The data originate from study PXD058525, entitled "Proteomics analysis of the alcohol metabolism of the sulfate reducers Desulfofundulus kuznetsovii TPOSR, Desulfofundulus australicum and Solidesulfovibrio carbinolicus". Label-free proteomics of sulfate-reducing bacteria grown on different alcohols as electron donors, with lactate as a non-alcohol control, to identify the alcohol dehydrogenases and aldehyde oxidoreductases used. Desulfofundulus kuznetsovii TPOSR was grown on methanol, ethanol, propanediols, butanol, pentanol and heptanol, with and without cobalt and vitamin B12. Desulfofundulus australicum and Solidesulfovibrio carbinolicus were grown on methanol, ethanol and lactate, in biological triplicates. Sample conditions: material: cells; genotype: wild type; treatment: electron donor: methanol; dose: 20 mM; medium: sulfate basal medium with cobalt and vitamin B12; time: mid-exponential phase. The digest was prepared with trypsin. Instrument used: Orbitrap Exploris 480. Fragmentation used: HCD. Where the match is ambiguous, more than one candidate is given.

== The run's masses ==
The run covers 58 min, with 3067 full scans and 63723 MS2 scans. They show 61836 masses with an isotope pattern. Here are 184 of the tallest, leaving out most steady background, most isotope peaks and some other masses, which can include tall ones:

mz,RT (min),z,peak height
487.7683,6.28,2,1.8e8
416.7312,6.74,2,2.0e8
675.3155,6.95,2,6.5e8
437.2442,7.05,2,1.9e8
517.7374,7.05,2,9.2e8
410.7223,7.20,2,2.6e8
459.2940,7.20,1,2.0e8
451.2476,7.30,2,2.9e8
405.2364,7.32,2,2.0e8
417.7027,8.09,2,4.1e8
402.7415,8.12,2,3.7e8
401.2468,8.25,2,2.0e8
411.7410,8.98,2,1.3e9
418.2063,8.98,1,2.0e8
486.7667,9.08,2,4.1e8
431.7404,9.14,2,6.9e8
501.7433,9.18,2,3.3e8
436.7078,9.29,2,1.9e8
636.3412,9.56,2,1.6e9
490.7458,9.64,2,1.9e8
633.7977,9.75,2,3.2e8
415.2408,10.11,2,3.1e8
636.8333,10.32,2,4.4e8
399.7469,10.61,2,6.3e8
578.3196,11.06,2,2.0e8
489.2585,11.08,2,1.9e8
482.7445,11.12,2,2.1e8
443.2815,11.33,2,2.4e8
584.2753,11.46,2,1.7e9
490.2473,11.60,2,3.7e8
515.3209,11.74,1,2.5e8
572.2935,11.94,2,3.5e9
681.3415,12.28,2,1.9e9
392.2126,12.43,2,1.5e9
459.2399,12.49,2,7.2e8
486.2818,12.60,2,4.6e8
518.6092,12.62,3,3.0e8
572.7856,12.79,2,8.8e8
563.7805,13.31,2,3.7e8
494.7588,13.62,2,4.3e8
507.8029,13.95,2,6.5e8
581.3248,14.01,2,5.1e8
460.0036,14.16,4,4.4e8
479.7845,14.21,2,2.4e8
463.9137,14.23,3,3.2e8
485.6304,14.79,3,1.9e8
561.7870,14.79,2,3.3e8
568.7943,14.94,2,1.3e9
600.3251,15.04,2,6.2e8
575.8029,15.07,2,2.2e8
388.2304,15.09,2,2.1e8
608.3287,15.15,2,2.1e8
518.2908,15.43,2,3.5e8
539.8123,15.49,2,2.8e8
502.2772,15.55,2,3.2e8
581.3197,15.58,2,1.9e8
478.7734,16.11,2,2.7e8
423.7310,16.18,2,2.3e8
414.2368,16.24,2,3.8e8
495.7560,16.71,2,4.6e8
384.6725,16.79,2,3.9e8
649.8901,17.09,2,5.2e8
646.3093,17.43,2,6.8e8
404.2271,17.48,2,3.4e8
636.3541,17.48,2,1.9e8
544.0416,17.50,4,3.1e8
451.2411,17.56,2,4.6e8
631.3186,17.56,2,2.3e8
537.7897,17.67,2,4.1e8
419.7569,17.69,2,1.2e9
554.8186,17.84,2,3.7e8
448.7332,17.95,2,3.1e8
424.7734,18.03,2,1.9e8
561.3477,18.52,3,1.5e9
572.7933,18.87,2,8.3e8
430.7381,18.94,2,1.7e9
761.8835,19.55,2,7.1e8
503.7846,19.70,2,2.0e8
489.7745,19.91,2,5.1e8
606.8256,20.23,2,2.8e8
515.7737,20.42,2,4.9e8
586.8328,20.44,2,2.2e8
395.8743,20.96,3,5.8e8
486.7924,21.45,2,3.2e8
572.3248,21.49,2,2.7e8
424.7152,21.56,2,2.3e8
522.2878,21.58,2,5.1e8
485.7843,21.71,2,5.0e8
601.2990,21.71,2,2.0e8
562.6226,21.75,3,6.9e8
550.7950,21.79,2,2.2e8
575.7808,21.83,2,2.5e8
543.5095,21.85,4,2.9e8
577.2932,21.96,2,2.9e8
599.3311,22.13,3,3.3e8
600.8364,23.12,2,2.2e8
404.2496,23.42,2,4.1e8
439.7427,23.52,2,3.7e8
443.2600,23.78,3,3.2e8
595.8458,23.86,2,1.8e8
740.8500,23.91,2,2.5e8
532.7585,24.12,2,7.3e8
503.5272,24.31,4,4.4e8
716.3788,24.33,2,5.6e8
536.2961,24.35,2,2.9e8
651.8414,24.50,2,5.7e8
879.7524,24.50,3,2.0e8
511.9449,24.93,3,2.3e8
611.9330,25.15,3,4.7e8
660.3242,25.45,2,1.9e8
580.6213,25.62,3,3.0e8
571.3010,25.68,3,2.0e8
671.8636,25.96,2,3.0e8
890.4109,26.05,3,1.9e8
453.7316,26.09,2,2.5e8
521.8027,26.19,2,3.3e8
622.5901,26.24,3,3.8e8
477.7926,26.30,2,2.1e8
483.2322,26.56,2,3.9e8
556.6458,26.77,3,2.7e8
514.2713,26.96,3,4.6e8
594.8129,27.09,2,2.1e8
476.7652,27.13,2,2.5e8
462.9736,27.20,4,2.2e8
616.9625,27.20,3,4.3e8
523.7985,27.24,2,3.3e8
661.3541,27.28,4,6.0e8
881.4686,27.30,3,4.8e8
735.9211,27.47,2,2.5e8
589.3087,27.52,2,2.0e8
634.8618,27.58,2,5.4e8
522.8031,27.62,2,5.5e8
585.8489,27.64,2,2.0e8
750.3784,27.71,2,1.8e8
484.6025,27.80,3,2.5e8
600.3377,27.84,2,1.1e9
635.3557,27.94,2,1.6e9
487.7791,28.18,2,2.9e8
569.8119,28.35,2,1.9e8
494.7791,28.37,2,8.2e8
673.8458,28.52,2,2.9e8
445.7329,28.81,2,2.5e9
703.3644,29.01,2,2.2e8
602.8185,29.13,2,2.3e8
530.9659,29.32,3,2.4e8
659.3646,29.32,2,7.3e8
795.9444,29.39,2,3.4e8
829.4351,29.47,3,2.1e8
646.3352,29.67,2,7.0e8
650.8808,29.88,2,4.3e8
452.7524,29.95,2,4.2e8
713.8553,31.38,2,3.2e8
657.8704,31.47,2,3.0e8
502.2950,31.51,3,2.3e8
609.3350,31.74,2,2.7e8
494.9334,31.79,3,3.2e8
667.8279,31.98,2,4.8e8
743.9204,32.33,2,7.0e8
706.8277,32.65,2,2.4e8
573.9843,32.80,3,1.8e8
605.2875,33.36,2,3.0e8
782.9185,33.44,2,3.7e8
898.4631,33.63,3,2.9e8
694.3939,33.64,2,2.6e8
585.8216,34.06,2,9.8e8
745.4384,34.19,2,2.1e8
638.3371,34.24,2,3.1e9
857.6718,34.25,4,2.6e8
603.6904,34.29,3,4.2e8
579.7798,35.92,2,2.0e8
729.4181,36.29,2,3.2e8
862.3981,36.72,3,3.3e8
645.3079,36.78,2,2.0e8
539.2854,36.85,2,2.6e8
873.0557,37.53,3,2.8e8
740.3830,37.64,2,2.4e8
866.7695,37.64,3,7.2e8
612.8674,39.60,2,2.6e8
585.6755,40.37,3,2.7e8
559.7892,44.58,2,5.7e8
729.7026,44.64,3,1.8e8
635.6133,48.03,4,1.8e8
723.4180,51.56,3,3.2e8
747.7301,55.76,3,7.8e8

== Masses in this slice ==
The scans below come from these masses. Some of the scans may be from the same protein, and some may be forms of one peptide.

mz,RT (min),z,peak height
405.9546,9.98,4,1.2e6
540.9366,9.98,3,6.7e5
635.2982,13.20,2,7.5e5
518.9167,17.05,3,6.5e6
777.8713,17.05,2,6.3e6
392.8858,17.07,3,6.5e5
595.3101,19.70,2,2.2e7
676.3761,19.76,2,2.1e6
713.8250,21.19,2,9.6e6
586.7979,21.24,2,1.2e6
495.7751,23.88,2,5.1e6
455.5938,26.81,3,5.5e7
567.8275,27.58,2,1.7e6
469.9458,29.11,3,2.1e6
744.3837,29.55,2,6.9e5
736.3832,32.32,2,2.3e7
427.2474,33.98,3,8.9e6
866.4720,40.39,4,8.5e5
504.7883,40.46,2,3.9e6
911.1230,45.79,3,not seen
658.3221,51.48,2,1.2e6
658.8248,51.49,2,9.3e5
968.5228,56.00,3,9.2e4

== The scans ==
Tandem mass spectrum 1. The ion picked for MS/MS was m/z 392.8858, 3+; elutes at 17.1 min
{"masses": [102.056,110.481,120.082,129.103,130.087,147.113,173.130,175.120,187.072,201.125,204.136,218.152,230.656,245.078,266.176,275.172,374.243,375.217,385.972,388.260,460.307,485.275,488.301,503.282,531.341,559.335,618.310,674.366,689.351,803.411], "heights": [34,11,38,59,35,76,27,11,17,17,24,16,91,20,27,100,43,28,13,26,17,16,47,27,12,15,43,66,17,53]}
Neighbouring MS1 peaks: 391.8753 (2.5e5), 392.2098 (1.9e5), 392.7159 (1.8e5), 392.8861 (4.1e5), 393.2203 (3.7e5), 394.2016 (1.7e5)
Possible sequences:
1. FRAIADEVGAK, confident
Interpreted peaks: y1+ at 147.113, y2+ at 218.152, y3+ at 275.172, y4+ at 374.243, y5+ at 503.282, y6+ at 618.310, y7+ at 689.351, b3+ at 375.217, b4+ at 488.301, b5+ at 559.335, b6+ at 674.366, b7+ at 803.411, y1-H2O+ at 129.103, y1-NH3+ at 130.087, y2-NH3+ at 201.125, y5-H2O+ at 485.275, a4+ at 460.307, a5+ at 531.341, internal AD at 187.072, internal DE at 245.078, immonium E at 102.056, immonium F at 120.082

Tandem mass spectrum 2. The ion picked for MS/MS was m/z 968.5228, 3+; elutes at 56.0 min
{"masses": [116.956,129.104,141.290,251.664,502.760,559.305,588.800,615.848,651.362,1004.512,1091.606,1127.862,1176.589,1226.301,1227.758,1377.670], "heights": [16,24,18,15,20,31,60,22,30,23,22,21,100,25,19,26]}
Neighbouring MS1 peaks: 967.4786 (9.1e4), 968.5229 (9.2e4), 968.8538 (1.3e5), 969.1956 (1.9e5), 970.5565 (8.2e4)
Possible sequences:
1. VHEPEAVLELLAIIEAPPLEYDTVSR, possible
Interpreted peaks: y10+ at 1176.589, y10++ at 588.800, b9+ at 1004.512, b9++ at 502.760, b10++ at 559.305, b11++ at 615.848, b12++ at 651.362

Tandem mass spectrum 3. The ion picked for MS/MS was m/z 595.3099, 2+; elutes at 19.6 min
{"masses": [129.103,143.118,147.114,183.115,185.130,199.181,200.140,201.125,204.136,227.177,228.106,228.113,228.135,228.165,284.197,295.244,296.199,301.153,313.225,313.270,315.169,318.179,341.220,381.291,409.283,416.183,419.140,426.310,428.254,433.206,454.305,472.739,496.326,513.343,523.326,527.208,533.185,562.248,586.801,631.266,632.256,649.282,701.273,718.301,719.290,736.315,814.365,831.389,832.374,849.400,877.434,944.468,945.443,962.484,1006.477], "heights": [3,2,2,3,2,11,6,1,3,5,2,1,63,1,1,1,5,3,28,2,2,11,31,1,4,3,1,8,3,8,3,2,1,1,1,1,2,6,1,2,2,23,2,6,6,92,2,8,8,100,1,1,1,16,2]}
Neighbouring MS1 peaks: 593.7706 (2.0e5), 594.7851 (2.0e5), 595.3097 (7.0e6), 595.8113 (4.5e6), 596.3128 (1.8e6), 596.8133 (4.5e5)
Possible sequences:
1. GGLILSSEDNGK, confident
Interpreted peaks: y1+ at 147.114, y2+ at 204.136, y3+ at 318.179, y4+ at 433.206, y5+ at 562.248, y6+ at 649.282, y7+ at 736.315, y8+ at 849.400, y9+ at 962.484, b3+ at 228.135, b4+ at 341.220, b5+ at 454.305, y1-H2O+ at 129.103, y3-NH3+ at 301.153, y4-NH3+ at 416.183, y6-H2O+ at 631.266, y6-NH3+ at 632.256, y7-H2O+ at 718.301, y7-NH3+ at 719.290, y8-H2O+ at 831.389, y8-NH3+ at 832.374, y9-H2O+ at 944.468, y9-H2O++ at 472.739, b6-H2O+ at 523.326, a3+ at 200.140, a4+ at 313.225, a5+ at 426.310, precursor-NH3++ at 586.801, internal LS-H2O at 183.115, internal LI-CO at 199.181, internal LS at 201.125, internal LI at 227.177, internal GLI at 284.197, internal SSED at 419.140

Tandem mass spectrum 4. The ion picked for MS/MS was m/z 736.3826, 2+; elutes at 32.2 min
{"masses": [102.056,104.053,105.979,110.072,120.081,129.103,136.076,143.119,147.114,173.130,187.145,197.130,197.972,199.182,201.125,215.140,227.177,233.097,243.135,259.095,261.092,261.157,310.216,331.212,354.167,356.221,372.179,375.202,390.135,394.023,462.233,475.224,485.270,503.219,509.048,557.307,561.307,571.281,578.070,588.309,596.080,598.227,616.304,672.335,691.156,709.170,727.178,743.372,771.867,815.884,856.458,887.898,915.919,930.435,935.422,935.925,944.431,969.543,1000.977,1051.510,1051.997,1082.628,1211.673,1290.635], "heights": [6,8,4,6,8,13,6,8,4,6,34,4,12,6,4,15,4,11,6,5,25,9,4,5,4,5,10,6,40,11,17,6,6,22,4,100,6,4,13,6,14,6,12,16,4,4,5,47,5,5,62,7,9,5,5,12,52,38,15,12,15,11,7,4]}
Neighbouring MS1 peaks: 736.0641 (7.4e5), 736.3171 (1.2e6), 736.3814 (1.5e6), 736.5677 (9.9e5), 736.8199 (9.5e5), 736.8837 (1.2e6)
Possible sequences:
1. MEELLIADPEVGR, confident
Interpreted peaks: y3+ at 331.212, y5+ at 557.307, y6+ at 672.335, y7+ at 743.372, y8+ at 856.458, y9+ at 969.543, y9++ at 485.270, y10+ at 1082.628, y11+ at 1211.673, b2+ at 261.092, b3+ at 390.135, b4+ at 503.219, b5+ at 616.304, a2+ at 233.097, a4+ at 475.224, a5+ at 588.309, internal LL-CO at 199.182, internal EL-CO at 215.140, internal LL at 227.177, internal EL at 243.135, internal EE at 259.095, internal EEL-H2O at 354.167, internal ELL at 356.221, internal EEL at 372.179, immonium E at 102.056, immonium M at 104.053

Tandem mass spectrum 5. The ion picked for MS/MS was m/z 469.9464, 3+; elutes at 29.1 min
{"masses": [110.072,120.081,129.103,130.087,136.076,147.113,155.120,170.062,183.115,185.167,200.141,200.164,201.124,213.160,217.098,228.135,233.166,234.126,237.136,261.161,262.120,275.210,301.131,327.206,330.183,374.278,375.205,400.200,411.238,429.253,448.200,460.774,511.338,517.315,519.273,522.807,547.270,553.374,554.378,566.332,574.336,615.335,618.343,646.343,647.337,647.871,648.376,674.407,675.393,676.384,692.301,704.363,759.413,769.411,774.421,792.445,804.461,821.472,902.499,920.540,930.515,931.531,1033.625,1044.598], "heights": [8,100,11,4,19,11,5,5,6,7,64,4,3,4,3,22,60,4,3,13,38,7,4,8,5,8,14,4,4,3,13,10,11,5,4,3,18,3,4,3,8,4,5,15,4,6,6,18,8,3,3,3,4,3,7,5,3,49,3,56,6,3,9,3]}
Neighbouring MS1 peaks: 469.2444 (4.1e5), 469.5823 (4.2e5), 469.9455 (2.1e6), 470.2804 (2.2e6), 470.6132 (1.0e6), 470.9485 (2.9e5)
Possible sequences:
1. LFNIVFYHVKK, confident
Interpreted peaks: y1+ at 147.113, y2+ at 275.210, y3+ at 374.278, y4+ at 511.338, y5+ at 674.407, y6+ at 821.472, y6++ at 411.238, y7+ at 920.540, y7++ at 460.774, y8+ at 1033.625, y8++ at 517.315, y9++ at 574.336, y10++ at 647.871, b2+ at 261.161, b3+ at 375.205, y1-H2O+ at 129.103, y1-NH3+ at 130.087, a2+ at 233.166, internal IV-CO at 185.167, internal NI-CO at 200.141, internal IV at 213.160, internal NI at 228.135, internal FN-CO at 234.126, internal HV at 237.136, internal FN at 262.120, internal YH at 301.131, internal NIV at 327.206, internal YHV at 400.200, internal FYH at 448.200, internal VFYH at 547.270, immonium H at 110.072, immonium F at 120.081, immonium Y at 136.076, y10++ 13C at 648.376

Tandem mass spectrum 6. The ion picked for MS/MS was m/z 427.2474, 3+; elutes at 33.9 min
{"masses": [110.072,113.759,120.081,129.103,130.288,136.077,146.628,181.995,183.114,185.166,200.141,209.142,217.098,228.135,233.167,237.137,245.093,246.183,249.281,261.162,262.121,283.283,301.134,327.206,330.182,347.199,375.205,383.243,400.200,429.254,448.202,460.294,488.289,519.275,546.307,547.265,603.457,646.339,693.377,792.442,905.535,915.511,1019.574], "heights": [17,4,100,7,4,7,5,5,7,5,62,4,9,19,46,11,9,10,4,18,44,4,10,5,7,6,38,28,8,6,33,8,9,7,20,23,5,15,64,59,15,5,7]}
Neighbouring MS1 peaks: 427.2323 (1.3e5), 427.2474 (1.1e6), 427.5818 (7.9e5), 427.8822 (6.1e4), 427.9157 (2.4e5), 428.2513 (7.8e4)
Relative to scan 5, the neutral mass is about 128.10 Da lighter. The peaks in common include that scan's b2+ and b3+. Moved by the same mass: that scan's y3+ to 246.183 (y2+ here), y4+ to 383.243 (y3+ here), y5+ to 546.307 (y4+ here), y6+ to 693.377 (y5+ here), y7+ to 792.442 (y6+ here).
Possible sequences:
1. LFNIVFYHVK, confident
Interpreted peaks: y2+ at 246.183, y3+ at 383.243, y4+ at 546.307, y5+ at 693.377, y6+ at 792.442, y7+ at 905.535, y8+ at 1019.574, b2+ at 261.162, b3+ at 375.205, b4+ at 488.289, y1-H2O+ at 129.103, a2+ at 233.167, a4+ at 460.294, internal NI-CO at 200.141, internal HV-CO at 209.142, internal NI at 228.135, internal HV at 237.137, internal FN at 262.121, internal YH at 301.134, internal NIV at 327.206, internal YHV at 400.200, internal FYH at 448.202, immonium H at 110.072, immonium F at 120.081, immonium Y at 136.077

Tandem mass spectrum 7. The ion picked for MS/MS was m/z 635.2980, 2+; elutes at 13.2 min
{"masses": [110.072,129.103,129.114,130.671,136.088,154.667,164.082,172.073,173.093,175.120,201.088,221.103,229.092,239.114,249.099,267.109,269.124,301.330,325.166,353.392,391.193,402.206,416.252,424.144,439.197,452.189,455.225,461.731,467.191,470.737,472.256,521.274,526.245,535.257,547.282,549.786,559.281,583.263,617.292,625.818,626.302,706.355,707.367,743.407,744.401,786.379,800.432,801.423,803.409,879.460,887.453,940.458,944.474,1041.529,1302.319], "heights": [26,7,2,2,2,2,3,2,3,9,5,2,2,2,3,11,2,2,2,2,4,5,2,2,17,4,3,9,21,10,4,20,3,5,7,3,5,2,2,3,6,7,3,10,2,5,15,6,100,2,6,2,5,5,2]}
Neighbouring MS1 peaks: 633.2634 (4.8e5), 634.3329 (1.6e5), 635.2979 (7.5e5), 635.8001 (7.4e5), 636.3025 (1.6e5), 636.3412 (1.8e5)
Possible sequences:
1. AEEHPFSPAER, confident
Interpreted peaks: y1+ at 175.120, y4+ at 472.256, y5+ at 559.281, y6+ at 706.355, y7+ at 803.409, y7++ at 402.206, y8+ at 940.458, y8++ at 470.737, y9++ at 535.257, b2+ at 201.088, b4+ at 467.191, y4-NH3+ at 455.225, y7-NH3+ at 786.379, y8-H2O++ at 461.731, y9-H2O++ at 526.245, b8-H2O++ at 439.197, a2+ at 173.093, precursor-H2O++ at 626.302, internal EH-CO at 239.114, internal EH-H2O at 249.099, internal EH at 267.109, immonium H at 110.072, immonium R at 129.114

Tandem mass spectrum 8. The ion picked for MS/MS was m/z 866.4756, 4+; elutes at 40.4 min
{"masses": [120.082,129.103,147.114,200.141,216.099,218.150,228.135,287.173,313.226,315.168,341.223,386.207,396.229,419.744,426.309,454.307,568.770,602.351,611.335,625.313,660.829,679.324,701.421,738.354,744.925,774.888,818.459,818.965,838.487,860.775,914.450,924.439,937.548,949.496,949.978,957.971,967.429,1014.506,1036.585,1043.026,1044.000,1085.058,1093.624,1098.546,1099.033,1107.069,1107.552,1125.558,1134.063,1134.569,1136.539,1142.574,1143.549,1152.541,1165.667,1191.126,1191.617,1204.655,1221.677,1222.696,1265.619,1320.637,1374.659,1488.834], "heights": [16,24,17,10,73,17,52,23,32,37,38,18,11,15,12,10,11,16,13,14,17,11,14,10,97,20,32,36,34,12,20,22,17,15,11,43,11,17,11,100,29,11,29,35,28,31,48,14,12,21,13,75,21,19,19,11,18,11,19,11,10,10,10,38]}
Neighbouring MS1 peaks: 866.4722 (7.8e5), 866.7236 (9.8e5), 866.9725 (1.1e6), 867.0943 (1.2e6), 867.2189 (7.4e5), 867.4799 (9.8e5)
Compared with scan 3, this peptide measures about 2273.27 Da heavier. Recurring here: that scan's b3+, b4+, b5+ and y1+.
Possible sequences:
1. GGLILSSEDNGKTLNSQIFPGIQGGPLMHVIAAK, probable
Interpreted peaks: y1+ at 147.114, y2+ at 218.150, y10+ at 1036.585, y11+ at 1093.624, y12+ at 1221.677, y12++ at 611.335, y15+ at 1488.834, y15++ at 744.925, y16++ at 818.459, b3+ at 228.135, b4+ at 341.223, b5+ at 454.307, y1-H2O+ at 129.103, y12-NH3+ at 1204.655, a3+ at 200.141, a4+ at 313.226, a5+ at 426.309, internal GKT at 287.173, internal PGIQ at 396.229, immonium F at 120.082, y16++ 13C at 818.965
Another precursor seems to contribute: SGAVAQGLSAINTYLGKNDADDYVR (3+), giving b3+ at 216.099, b4+ at 315.168, b5+ at 386.207, y11+ at 1265.619

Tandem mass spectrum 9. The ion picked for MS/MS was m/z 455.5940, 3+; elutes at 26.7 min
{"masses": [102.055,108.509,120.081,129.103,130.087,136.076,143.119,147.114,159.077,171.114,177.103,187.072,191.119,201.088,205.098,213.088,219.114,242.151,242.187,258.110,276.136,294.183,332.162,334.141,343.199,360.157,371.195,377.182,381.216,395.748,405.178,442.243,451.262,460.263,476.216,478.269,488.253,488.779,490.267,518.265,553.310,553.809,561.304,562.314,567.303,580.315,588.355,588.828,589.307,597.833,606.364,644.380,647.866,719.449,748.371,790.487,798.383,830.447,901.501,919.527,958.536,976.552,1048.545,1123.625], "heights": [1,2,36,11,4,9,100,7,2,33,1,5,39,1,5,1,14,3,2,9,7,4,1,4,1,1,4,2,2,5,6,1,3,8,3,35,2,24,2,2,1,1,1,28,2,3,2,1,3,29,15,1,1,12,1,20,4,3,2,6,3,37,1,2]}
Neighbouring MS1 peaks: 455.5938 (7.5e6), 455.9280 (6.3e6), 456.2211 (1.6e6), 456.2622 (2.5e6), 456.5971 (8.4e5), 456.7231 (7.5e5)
Possible sequences:
1. AVAFGEALKPSFK, confident
Interpreted peaks: y1+ at 147.114, y2+ at 294.183, y3+ at 381.216, y4+ at 478.269, y5+ at 606.364, y6+ at 719.449, y7+ at 790.487, y7++ at 395.748, y8+ at 919.527, y9+ at 976.552, y9++ at 488.779, y10+ at 1123.625, y10++ at 562.314, y11++ at 597.833, b2+ at 171.114, b3+ at 242.151, y1-H2O+ at 129.103, y1-NH3+ at 130.087, y5-H2O+ at 588.355, y8-H2O++ at 451.262, y9-H2O+ at 958.536, y10-H2O++ at 553.310, y11-H2O++ at 588.828, a2+ at 143.119, internal GE-CO at 159.077, internal FG-CO at 177.103, internal GE at 187.072, internal AF-CO at 191.119, internal EA at 201.088, internal FG at 205.098, internal AF at 219.114, internal LK at 242.187, internal GEA at 258.110, internal AFG at 276.136, internal PSF at 332.162, internal FGE at 334.141, internal GEAL at 371.195, internal AFGE at 405.178, immonium E at 102.055, immonium F at 120.081, y10-H2O++ 13C at 553.809

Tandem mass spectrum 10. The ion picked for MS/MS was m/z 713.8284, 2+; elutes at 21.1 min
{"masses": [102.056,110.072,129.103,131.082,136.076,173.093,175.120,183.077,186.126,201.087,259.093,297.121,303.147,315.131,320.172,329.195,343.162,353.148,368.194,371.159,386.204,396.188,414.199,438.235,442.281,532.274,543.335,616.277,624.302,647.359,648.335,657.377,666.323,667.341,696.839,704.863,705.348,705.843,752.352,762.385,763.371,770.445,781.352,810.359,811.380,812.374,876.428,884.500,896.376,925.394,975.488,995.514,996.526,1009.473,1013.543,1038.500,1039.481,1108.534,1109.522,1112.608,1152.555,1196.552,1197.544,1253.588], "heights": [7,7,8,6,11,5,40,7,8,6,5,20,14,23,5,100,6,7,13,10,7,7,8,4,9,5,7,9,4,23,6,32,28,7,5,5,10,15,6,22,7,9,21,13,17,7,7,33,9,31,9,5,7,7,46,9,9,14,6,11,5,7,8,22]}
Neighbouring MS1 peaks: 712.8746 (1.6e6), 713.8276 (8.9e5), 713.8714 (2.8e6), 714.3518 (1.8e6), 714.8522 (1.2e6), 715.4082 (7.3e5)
Possible sequences:
1. ETGTIDYDEVER, probable
Interpreted peaks: y1+ at 175.120, y4+ at 532.274, y6+ at 810.359, y7+ at 925.394, y10+ at 1196.552, y3-NH3+ at 386.204, b4-H2O+ at 371.159, a1+ at 102.056, immonium Y at 136.076
Another precursor seems to contribute: EANVENINTIPGR (2+), giving b2+ at 201.087, b3+ at 315.131, y3+ at 329.195, b4+ at 414.199, y4+ at 442.281, y8+ at 884.500, y9+ at 1013.543, y10+ at 1112.608

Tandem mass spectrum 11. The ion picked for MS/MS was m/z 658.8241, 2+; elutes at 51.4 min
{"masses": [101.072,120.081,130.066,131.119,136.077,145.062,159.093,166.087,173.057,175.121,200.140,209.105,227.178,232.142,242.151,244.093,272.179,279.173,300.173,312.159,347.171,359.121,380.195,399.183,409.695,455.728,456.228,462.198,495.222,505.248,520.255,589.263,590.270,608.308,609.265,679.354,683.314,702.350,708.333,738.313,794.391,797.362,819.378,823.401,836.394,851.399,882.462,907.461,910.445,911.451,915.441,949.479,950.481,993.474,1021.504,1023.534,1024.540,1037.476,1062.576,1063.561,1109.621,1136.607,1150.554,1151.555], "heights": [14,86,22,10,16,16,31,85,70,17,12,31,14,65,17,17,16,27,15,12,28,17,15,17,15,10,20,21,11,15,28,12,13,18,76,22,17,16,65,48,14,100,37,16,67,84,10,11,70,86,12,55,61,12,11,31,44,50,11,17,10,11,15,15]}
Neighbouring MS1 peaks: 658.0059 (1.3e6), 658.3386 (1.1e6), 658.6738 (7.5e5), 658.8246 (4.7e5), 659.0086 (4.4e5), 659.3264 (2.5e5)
Possible sequences:
1. DGADLEHIWLF selected as M+1, confident
Interpreted peaks: y1+ at 166.087, y2+ at 279.173, b2+ at 173.057, b3+ at 244.093, b4+ at 359.121, b7+ at 738.313, b8+ at 851.399, b9+ at 1037.476, b10+ at 1150.554, a2+ at 145.062, a8+ at 823.401, internal LEH at 380.195, internal DLEH at 495.222, immonium F at 120.081, immonium W at 159.093, b10+ 13C at 1151.555

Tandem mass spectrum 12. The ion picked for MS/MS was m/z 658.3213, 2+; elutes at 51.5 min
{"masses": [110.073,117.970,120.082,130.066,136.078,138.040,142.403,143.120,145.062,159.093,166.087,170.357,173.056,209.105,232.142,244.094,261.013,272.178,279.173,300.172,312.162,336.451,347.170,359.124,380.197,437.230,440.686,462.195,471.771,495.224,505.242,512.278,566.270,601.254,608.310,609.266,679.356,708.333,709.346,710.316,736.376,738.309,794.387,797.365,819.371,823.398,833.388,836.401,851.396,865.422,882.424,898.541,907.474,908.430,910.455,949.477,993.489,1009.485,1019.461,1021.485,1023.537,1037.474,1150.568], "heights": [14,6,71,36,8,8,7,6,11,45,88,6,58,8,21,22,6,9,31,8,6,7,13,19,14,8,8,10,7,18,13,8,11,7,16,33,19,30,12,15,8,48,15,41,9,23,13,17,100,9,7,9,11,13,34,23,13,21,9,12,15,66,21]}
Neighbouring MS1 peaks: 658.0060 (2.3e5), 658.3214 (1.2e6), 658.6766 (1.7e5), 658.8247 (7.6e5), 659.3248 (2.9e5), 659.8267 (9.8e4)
Possible sequences:
1. DGADLEHIWLF, confident
Interpreted peaks: y1+ at 166.087, y2+ at 279.173, b2+ at 173.056, b3+ at 244.094, b4+ at 359.124, b6+ at 601.254, b7+ at 738.309, b8+ at 851.396, b9+ at 1037.474, b10+ at 1150.568, b8-H2O+ at 833.388, b9-H2O+ at 1019.461, a2+ at 145.062, a7+ at 710.316, a8+ at 823.398, a9+ at 1009.485, internal IW-CO at 272.178, internal IW at 300.172, internal LEH at 380.197, internal HIW at 437.230, internal DLEH at 495.224, immonium H at 110.073, immonium F at 120.082, immonium W at 159.093
Another precursor seems to contribute: AHPDVYNILLQVFDDGR (3+), giving b2+ at 209.105, y2+ at 232.142, y3+ at 347.170, y4+ at 462.195, y5+ at 609.266, y6+ at 708.333, b7+ at 797.365, y7+ at 836.401, y8+ at 949.477, b9+ at 1023.537

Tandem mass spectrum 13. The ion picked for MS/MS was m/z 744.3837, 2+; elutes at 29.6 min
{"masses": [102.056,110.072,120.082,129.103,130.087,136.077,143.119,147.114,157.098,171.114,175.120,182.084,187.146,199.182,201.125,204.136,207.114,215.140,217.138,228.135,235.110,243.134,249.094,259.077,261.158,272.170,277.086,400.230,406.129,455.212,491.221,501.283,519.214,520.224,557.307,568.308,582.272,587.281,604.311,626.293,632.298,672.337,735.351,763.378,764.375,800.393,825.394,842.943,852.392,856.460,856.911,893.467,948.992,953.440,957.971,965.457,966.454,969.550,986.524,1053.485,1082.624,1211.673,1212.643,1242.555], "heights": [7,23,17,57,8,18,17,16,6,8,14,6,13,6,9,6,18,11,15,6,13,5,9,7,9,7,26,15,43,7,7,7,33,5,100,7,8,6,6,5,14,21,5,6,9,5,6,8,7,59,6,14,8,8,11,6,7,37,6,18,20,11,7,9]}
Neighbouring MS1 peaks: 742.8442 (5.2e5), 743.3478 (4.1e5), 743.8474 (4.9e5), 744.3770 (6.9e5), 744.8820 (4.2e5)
Compared with scan 4, the neutral mass is about 16.00 Da heavier. The peaks in common include that scan's y5+, y6+, y8+, y9+, y10+ and y11+. Moved by the same mass: that scan's b3+ to 406.129, b4+ to 519.214, b5+ to 632.298.
Possible sequences:
1. M(ox)EELLIADPEVGR, probable
Interpreted peaks: y1+ at 175.120, y5+ at 557.307, y6+ at 672.337, y8+ at 856.460, y9+ at 969.550, y10+ at 1082.624, y11+ at 1211.673, b2+ at 277.086, b3+ at 406.129, b4+ at 519.214, b5+ at 632.298, b2-H2O+ at 259.077, b4-CH4SO+ at 455.212, a2+ at 249.094, a4+ at 491.221, internal VG-CO at 129.103, internal VG at 157.098, internal EL-CO at 215.140, internal EL at 243.134, immonium E at 102.056

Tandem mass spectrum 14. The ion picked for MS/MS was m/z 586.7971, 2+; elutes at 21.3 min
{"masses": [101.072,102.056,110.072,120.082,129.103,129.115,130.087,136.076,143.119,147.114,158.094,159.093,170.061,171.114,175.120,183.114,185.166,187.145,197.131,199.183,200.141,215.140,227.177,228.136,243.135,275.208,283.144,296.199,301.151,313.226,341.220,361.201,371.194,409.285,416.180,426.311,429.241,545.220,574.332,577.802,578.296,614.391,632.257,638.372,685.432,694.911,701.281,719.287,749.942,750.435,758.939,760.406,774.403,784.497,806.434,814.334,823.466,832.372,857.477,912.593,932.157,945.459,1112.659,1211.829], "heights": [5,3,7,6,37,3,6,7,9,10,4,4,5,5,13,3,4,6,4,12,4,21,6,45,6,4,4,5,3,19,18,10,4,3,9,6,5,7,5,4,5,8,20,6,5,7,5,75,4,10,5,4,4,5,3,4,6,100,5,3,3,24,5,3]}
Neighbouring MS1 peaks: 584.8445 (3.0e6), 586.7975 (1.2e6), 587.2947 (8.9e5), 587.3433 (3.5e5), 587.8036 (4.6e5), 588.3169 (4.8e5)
Relative to scan 3, this peptide measures about 17.03 Da lighter. The peaks in common include that scan's b3+, b4+ and y1+. Moved by the same mass: scan 3's y3+ to 301.151, y4+ to 416.180, y5+ to 545.220, y6+ to 632.257, y7+ to 719.287.
Possible sequences:
1. GGLILSSEDN(-nh3)GK, likely
Interpreted peaks: y1+ at 147.114, y3+ at 301.151, y4+ at 416.180, y5+ at 545.220, y6+ at 632.257, y7+ at 719.287, y8+ at 832.372, y9+ at 945.459, b3+ at 228.136, b4+ at 341.220, y1-H2O+ at 129.103, y1-NH3+ at 130.087, y3-H2O+ at 283.144, y7-H2O+ at 701.281, a3+ at 200.141, a4+ at 313.226, internal GL-CO at 143.119, internal GL at 171.114, internal LI-CO at 199.183, internal LI at 227.177, immonium E at 102.056

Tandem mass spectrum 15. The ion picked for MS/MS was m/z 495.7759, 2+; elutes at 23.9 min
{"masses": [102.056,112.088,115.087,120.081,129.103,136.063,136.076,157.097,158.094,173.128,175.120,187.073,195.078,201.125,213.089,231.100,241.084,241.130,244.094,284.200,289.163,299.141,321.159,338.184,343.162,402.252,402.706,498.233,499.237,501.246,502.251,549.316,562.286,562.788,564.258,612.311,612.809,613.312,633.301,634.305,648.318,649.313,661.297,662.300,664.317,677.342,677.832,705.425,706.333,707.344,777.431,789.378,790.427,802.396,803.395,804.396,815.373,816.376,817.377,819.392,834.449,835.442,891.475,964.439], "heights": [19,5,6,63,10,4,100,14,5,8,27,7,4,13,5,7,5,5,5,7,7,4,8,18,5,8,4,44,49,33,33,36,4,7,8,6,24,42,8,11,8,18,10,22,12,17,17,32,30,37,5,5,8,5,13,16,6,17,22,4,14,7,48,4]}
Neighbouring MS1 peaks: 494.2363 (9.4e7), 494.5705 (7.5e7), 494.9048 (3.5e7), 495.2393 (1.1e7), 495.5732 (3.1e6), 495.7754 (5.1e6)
Possible sequences:
1. VGEGVFLNR, confident
Interpreted peaks: y1+ at 175.120, y2+ at 289.163, y3+ at 402.252, y4+ at 549.316, y7+ at 834.449, y8+ at 891.475, b2+ at 157.097, b4+ at 343.162, y1-NH3+ at 158.094, a2+ at 129.103, internal GEG at 244.094, immonium E at 102.056, immonium R-NH3 at 112.088, immonium F at 120.081

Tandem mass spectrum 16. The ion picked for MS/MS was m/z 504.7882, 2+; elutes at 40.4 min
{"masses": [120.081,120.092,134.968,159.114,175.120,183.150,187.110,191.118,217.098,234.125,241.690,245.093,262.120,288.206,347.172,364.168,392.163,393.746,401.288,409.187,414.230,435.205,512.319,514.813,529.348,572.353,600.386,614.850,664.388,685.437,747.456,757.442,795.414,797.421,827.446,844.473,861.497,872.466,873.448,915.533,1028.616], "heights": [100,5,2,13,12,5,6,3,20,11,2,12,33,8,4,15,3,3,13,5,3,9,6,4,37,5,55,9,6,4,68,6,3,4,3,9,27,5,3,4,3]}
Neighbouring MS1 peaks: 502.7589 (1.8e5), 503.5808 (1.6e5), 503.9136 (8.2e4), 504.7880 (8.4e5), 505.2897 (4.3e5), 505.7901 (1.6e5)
Possible sequences:
1. FNFAQLLR, confident
Interpreted peaks: y1+ at 175.120, y2+ at 288.206, y3+ at 401.288, y4+ at 529.348, y5+ at 600.386, y6+ at 747.456, y7+ at 861.497, b2+ at 262.120, b3+ at 409.187, y4-NH3+ at 512.319, y7-NH3+ at 844.473, b2-NH3+ at 245.093, b3-NH3+ at 392.163, a2+ at 234.125, internal FAQ at 347.172, immonium F at 120.081

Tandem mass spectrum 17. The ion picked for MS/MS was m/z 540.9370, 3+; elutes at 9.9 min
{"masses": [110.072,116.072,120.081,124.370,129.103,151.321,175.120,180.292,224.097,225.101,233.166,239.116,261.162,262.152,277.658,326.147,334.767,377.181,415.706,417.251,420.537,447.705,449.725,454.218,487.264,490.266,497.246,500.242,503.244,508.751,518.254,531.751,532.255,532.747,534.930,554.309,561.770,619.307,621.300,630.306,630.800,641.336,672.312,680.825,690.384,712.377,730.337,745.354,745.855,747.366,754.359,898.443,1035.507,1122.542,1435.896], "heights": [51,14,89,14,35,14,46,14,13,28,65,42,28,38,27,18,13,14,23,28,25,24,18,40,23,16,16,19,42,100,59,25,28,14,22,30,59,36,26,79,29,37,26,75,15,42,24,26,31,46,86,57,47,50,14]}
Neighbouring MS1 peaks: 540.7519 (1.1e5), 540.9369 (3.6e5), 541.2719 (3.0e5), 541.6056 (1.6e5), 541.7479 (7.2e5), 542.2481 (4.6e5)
Possible sequences:
1. IFTHSHGEASHIER, confident
Interpreted peaks: y1+ at 175.120, y3+ at 417.251, y4+ at 554.309, y4++ at 277.658, y5+ at 641.336, y6+ at 712.377, y8+ at 898.443, y8++ at 449.725, y9+ at 1035.507, y9++ at 518.254, y10+ at 1122.542, y10++ at 561.770, y11++ at 630.306, y11+++ at 420.537, y12++ at 680.825, y12+++ at 454.218, y13++ at 754.359, y13+++ at 503.244, b2+ at 261.162, y11-H2O++ at 621.300, y12-NH3++ at 672.312, y13-H2O++ at 745.354, y13-NH3++ at 745.855, a2+ at 233.166, precursor-H2O+++ at 534.930, internal HS at 225.101, internal TH at 239.116, internal THS at 326.147, immonium H at 110.072, immonium F at 120.081

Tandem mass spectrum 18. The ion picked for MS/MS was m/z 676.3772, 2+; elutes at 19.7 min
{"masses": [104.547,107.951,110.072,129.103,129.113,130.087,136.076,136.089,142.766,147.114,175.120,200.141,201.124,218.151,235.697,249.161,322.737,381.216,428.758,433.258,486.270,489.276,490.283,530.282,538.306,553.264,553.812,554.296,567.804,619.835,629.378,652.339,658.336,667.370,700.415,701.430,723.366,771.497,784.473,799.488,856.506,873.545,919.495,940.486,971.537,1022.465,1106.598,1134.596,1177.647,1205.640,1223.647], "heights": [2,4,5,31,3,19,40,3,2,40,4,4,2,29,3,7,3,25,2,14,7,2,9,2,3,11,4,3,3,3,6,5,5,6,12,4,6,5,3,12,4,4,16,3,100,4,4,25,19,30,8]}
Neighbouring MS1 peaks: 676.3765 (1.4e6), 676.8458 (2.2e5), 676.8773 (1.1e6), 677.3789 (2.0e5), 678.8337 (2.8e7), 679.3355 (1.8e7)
Possible sequences:
1. IYRPVAVGDYAK, confident
Interpreted peaks: y1+ at 147.114, y2+ at 218.151, y3+ at 381.216, y5+ at 553.264, y6+ at 652.339, y7+ at 723.366, y9+ at 919.495, y10++ at 538.306, y11++ at 619.835, b3+ at 433.258, b5+ at 629.378, b6+ at 700.415, b7+ at 799.488, b8+ at 856.506, b8++ at 428.758, b9+ at 971.537, b9++ at 486.270, b10+ at 1134.596, b10++ at 567.804, b11+ at 1205.640, y1-H2O+ at 129.103, y1-NH3+ at 130.087, y2-H2O+ at 200.141, y2-NH3+ at 201.124, a2+ at 249.161, a7+ at 771.497, a10+ at 1106.598, a11+ at 1177.647, precursor-H2O++ at 667.370, immonium R at 129.113, immonium Y at 136.076

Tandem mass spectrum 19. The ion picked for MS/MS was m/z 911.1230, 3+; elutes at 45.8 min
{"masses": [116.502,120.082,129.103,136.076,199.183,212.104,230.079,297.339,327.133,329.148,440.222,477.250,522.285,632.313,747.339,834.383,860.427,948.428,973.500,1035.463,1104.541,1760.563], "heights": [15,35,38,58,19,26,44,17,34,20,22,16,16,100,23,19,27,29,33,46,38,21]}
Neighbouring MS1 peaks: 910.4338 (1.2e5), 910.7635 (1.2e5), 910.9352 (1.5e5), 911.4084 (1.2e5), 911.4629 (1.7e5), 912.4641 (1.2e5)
Possible sequences: not identified

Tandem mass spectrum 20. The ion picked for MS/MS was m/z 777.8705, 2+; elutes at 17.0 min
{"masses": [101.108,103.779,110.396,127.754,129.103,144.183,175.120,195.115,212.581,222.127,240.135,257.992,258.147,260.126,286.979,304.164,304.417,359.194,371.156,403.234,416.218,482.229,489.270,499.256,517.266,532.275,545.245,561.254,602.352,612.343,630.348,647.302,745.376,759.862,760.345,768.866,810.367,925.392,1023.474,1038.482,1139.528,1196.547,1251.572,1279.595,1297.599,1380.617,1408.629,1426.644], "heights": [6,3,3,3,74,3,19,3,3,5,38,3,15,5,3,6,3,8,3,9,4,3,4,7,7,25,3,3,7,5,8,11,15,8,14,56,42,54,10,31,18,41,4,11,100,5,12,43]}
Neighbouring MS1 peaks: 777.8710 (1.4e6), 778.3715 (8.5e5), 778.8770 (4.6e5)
Compared with scan 10, this peptide measures about 128.08 Da heavier. Shared peaks include scan 10's y1+, y4+, y6+, y7+ and y10+.
Possible sequences:
1. KETGTIDYDEVER, confident
Interpreted peaks: y1+ at 175.120, y2+ at 304.164, y3+ at 403.234, y4+ at 532.275, y5+ at 647.302, y6+ at 810.367, y7+ at 925.392, y8+ at 1038.482, y9+ at 1139.528, y10+ at 1196.547, y11+ at 1297.599, y12+ at 1426.644, b2+ at 258.147, b3+ at 359.194, b4+ at 416.218, b5+ at 517.266, b6+ at 630.348, b7+ at 745.376, b9+ at 1023.474, b11+ at 1251.572, b12+ at 1380.617, y9-H2O++ at 561.254, y11-H2O+ at 1279.595, y12-H2O+ at 1408.629, b2-H2O+ at 240.135, b5-H2O+ at 499.256, b6-H2O+ at 612.343, a1+ at 101.108, a5+ at 489.270, a6+ at 602.352, precursor-H2O++ at 768.866, internal TGT at 260.126

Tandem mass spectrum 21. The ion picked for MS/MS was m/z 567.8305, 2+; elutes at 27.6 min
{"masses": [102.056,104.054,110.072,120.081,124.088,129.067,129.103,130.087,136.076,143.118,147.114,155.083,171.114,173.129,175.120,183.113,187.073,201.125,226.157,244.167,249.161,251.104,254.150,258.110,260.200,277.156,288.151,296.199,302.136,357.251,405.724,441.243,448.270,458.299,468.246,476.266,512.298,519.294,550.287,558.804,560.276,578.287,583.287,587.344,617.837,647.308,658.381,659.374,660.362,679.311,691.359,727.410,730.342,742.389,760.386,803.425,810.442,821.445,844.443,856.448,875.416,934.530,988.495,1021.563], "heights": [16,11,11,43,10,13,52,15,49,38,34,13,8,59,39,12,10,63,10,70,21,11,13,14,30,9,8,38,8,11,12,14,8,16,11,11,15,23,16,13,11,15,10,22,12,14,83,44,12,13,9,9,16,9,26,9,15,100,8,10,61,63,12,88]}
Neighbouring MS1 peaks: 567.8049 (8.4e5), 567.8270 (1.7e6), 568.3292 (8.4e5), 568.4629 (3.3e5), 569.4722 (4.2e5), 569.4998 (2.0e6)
Possible sequences:
1. ISLYAETLPK, confident
Interpreted peaks: y1+ at 147.114, y2+ at 244.167, y3+ at 357.251, y4+ at 458.299, y5+ at 587.344, y6+ at 658.381, y7+ at 821.445, y8+ at 934.530, y9+ at 1021.563, b2+ at 201.125, y1-H2O+ at 129.103, y1-NH3+ at 130.087, y2-H2O+ at 226.157, b2-H2O+ at 183.113, b3-H2O+ at 296.199, b7-H2O+ at 760.386, a2+ at 173.129, internal LY-CO at 249.161, internal LY at 277.156, internal AET at 302.136, immonium E at 102.056, immonium Y at 136.076

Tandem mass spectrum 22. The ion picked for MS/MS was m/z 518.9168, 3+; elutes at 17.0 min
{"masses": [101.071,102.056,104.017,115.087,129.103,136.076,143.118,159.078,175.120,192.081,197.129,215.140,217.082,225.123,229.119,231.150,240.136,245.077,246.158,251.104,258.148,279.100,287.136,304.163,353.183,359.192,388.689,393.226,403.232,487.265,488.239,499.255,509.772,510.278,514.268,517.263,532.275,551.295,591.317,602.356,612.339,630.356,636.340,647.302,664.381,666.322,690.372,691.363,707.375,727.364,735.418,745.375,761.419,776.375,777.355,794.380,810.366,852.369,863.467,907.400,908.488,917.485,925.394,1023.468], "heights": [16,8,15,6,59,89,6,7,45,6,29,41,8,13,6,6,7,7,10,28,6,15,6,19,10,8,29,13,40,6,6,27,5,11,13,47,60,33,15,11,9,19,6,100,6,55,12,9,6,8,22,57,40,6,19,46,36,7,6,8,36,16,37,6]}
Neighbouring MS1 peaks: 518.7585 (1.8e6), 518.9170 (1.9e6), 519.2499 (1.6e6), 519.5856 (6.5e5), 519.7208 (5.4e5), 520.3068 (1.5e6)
Same neutral mass as scan 20, at another charge and at about the same time. The peaks in common include that scan's b9+, y1+, y2+, y3+, y4+, y5+, y6+ and y7+.
Possible sequences:
1. KETGTIDYDEVER, confident
Interpreted peaks: y1+ at 175.120, y2+ at 304.163, y3+ at 403.232, y4+ at 532.275, y5+ at 647.302, y6+ at 810.366, y7+ at 925.394, b2+ at 258.148, b3+ at 359.192, b5+ at 517.263, b7+ at 745.375, b9+ at 1023.468, y2-NH3+ at 287.136, y4-H2O+ at 514.268, b2-H2O+ at 240.136, b5-H2O+ at 499.255, b6-H2O+ at 612.339, b7-H2O+ at 727.364, internal TG at 159.078, internal TI-H2O at 197.129, internal TI at 215.140, internal DE-CO at 217.082, internal ID at 229.119, internal DE at 245.077, internal DY-CO at 251.104, internal DY at 279.100, immonium E at 102.056, immonium Y at 136.076

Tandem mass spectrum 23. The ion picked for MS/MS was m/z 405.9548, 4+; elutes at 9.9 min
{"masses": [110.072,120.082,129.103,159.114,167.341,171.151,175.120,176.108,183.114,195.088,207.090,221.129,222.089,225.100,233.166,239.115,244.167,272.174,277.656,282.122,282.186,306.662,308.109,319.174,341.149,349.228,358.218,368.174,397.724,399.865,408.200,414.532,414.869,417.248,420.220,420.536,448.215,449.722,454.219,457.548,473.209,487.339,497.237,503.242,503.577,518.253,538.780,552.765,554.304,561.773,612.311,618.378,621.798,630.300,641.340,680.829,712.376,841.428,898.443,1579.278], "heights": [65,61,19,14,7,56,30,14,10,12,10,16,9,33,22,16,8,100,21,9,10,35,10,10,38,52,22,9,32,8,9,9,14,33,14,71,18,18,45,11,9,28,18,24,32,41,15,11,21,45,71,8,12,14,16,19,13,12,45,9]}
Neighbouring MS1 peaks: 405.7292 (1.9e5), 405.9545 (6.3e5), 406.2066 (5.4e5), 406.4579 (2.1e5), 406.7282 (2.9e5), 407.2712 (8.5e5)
Same neutral mass as scan 17, at another charge and at about the same time. Shared peaks include that scan's y8++, y9++, y10++, y11++, y11+++, y12++, y12+++ and y13+++.
Possible sequences:
1. IFTHSHGEASHIER, confident
Interpreted peaks: y1+ at 175.120, y3+ at 417.248, y4+ at 554.304, y4++ at 277.656, y5+ at 641.340, y6+ at 712.376, y7+ at 841.428, y8+ at 898.443, y8++ at 449.722, y9++ at 518.253, y10++ at 561.773, y11++ at 630.300, y11+++ at 420.536, y12++ at 680.829, y12+++ at 454.219, y13+++ at 503.242, y10-H2O++ at 552.765, a2+ at 233.166, internal HG at 195.088, internal HS-H2O at 207.090, internal HS at 225.100, internal TH at 239.115, internal SHG at 282.122, immonium H at 110.072, immonium F at 120.082, y13+++ 13C at 503.577

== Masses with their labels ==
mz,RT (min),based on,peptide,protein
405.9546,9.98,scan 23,IFTHSHGEASHIER,Transferase (A0A4V0YQK1)
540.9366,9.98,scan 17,IFTHSHGEASHIER,Transferase (A0A4V0YQK1)
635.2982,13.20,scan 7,AEEHPFSPAER,Transferase (A0A4V0YQK1)
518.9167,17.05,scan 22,KETGTIDYDEVER,glyA
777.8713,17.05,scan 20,KETGTIDYDEVER,glyA
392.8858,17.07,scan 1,FRAIADEVGAK,glyA
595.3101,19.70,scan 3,GGLILSSEDNGK,glyA
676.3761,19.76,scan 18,IYRPVAVGDYAK,Transferase (A0A4V0YQK1)
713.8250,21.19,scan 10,ETGTIDYDEVER,glyA
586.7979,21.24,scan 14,GGLILSSEDN(-nh3)GK (uncertain),"glyA, if the peptide is right"
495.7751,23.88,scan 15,VGEGVFLNR,Transferase (A0A4V0YQK1)
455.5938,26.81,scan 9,AVAFGEALKPSFK,glyA
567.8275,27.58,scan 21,ISLYAETLPK,Transferase (A0A4V0YQK1)
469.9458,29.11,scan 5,LFNIVFYHVKK,glyA
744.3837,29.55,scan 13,M(ox)EELLIADPEVGR,glyA
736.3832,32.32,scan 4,MEELLIADPEVGR,glyA
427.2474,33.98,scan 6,LFNIVFYHVK,glyA
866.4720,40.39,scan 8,GGLILSSEDNGKTLNSQIFPGIQGGPLMHVIAAK,glyA
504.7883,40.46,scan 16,FNFAQLLR,Transferase (A0A4V0YQK1)
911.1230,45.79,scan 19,not assigned,-
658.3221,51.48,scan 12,DGADLEHIWLF,Transferase (A0A4V0YQK1)
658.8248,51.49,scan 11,DGADLEHIWLF selected as M+1,Transferase (A0A4V0YQK1)
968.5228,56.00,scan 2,VHEPEAVLELLAIIEAPPLEYDTVSR (uncertain),"Transferase (A0A4V0YQK1), if the peptide is right"

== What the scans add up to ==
- Scans 1, 3, 4, 5, 6, 8, 9, 10, 13, 20 and 22: 9 peptides of Serine hydroxymethyltransferase (glyA, A0A4P6HII6, Solidesulfovibrio carbinolicus). These scans cover residues 1-13, 135-157, 183-193 and 233-279 of its 412 residues. Scan 14 may belong here too.
- Scans 7, 11, 12, 15, 16, 17, 18, 21 and 23: 7 peptides of Transferase (C3Y92_04720, A0A4V0YQK1, Solidesulfovibrio carbinolicus). These scans cover residues 45-65, 113-129, 153-178 and 230-240 of its 240 residues. Scan 2 may belong here too.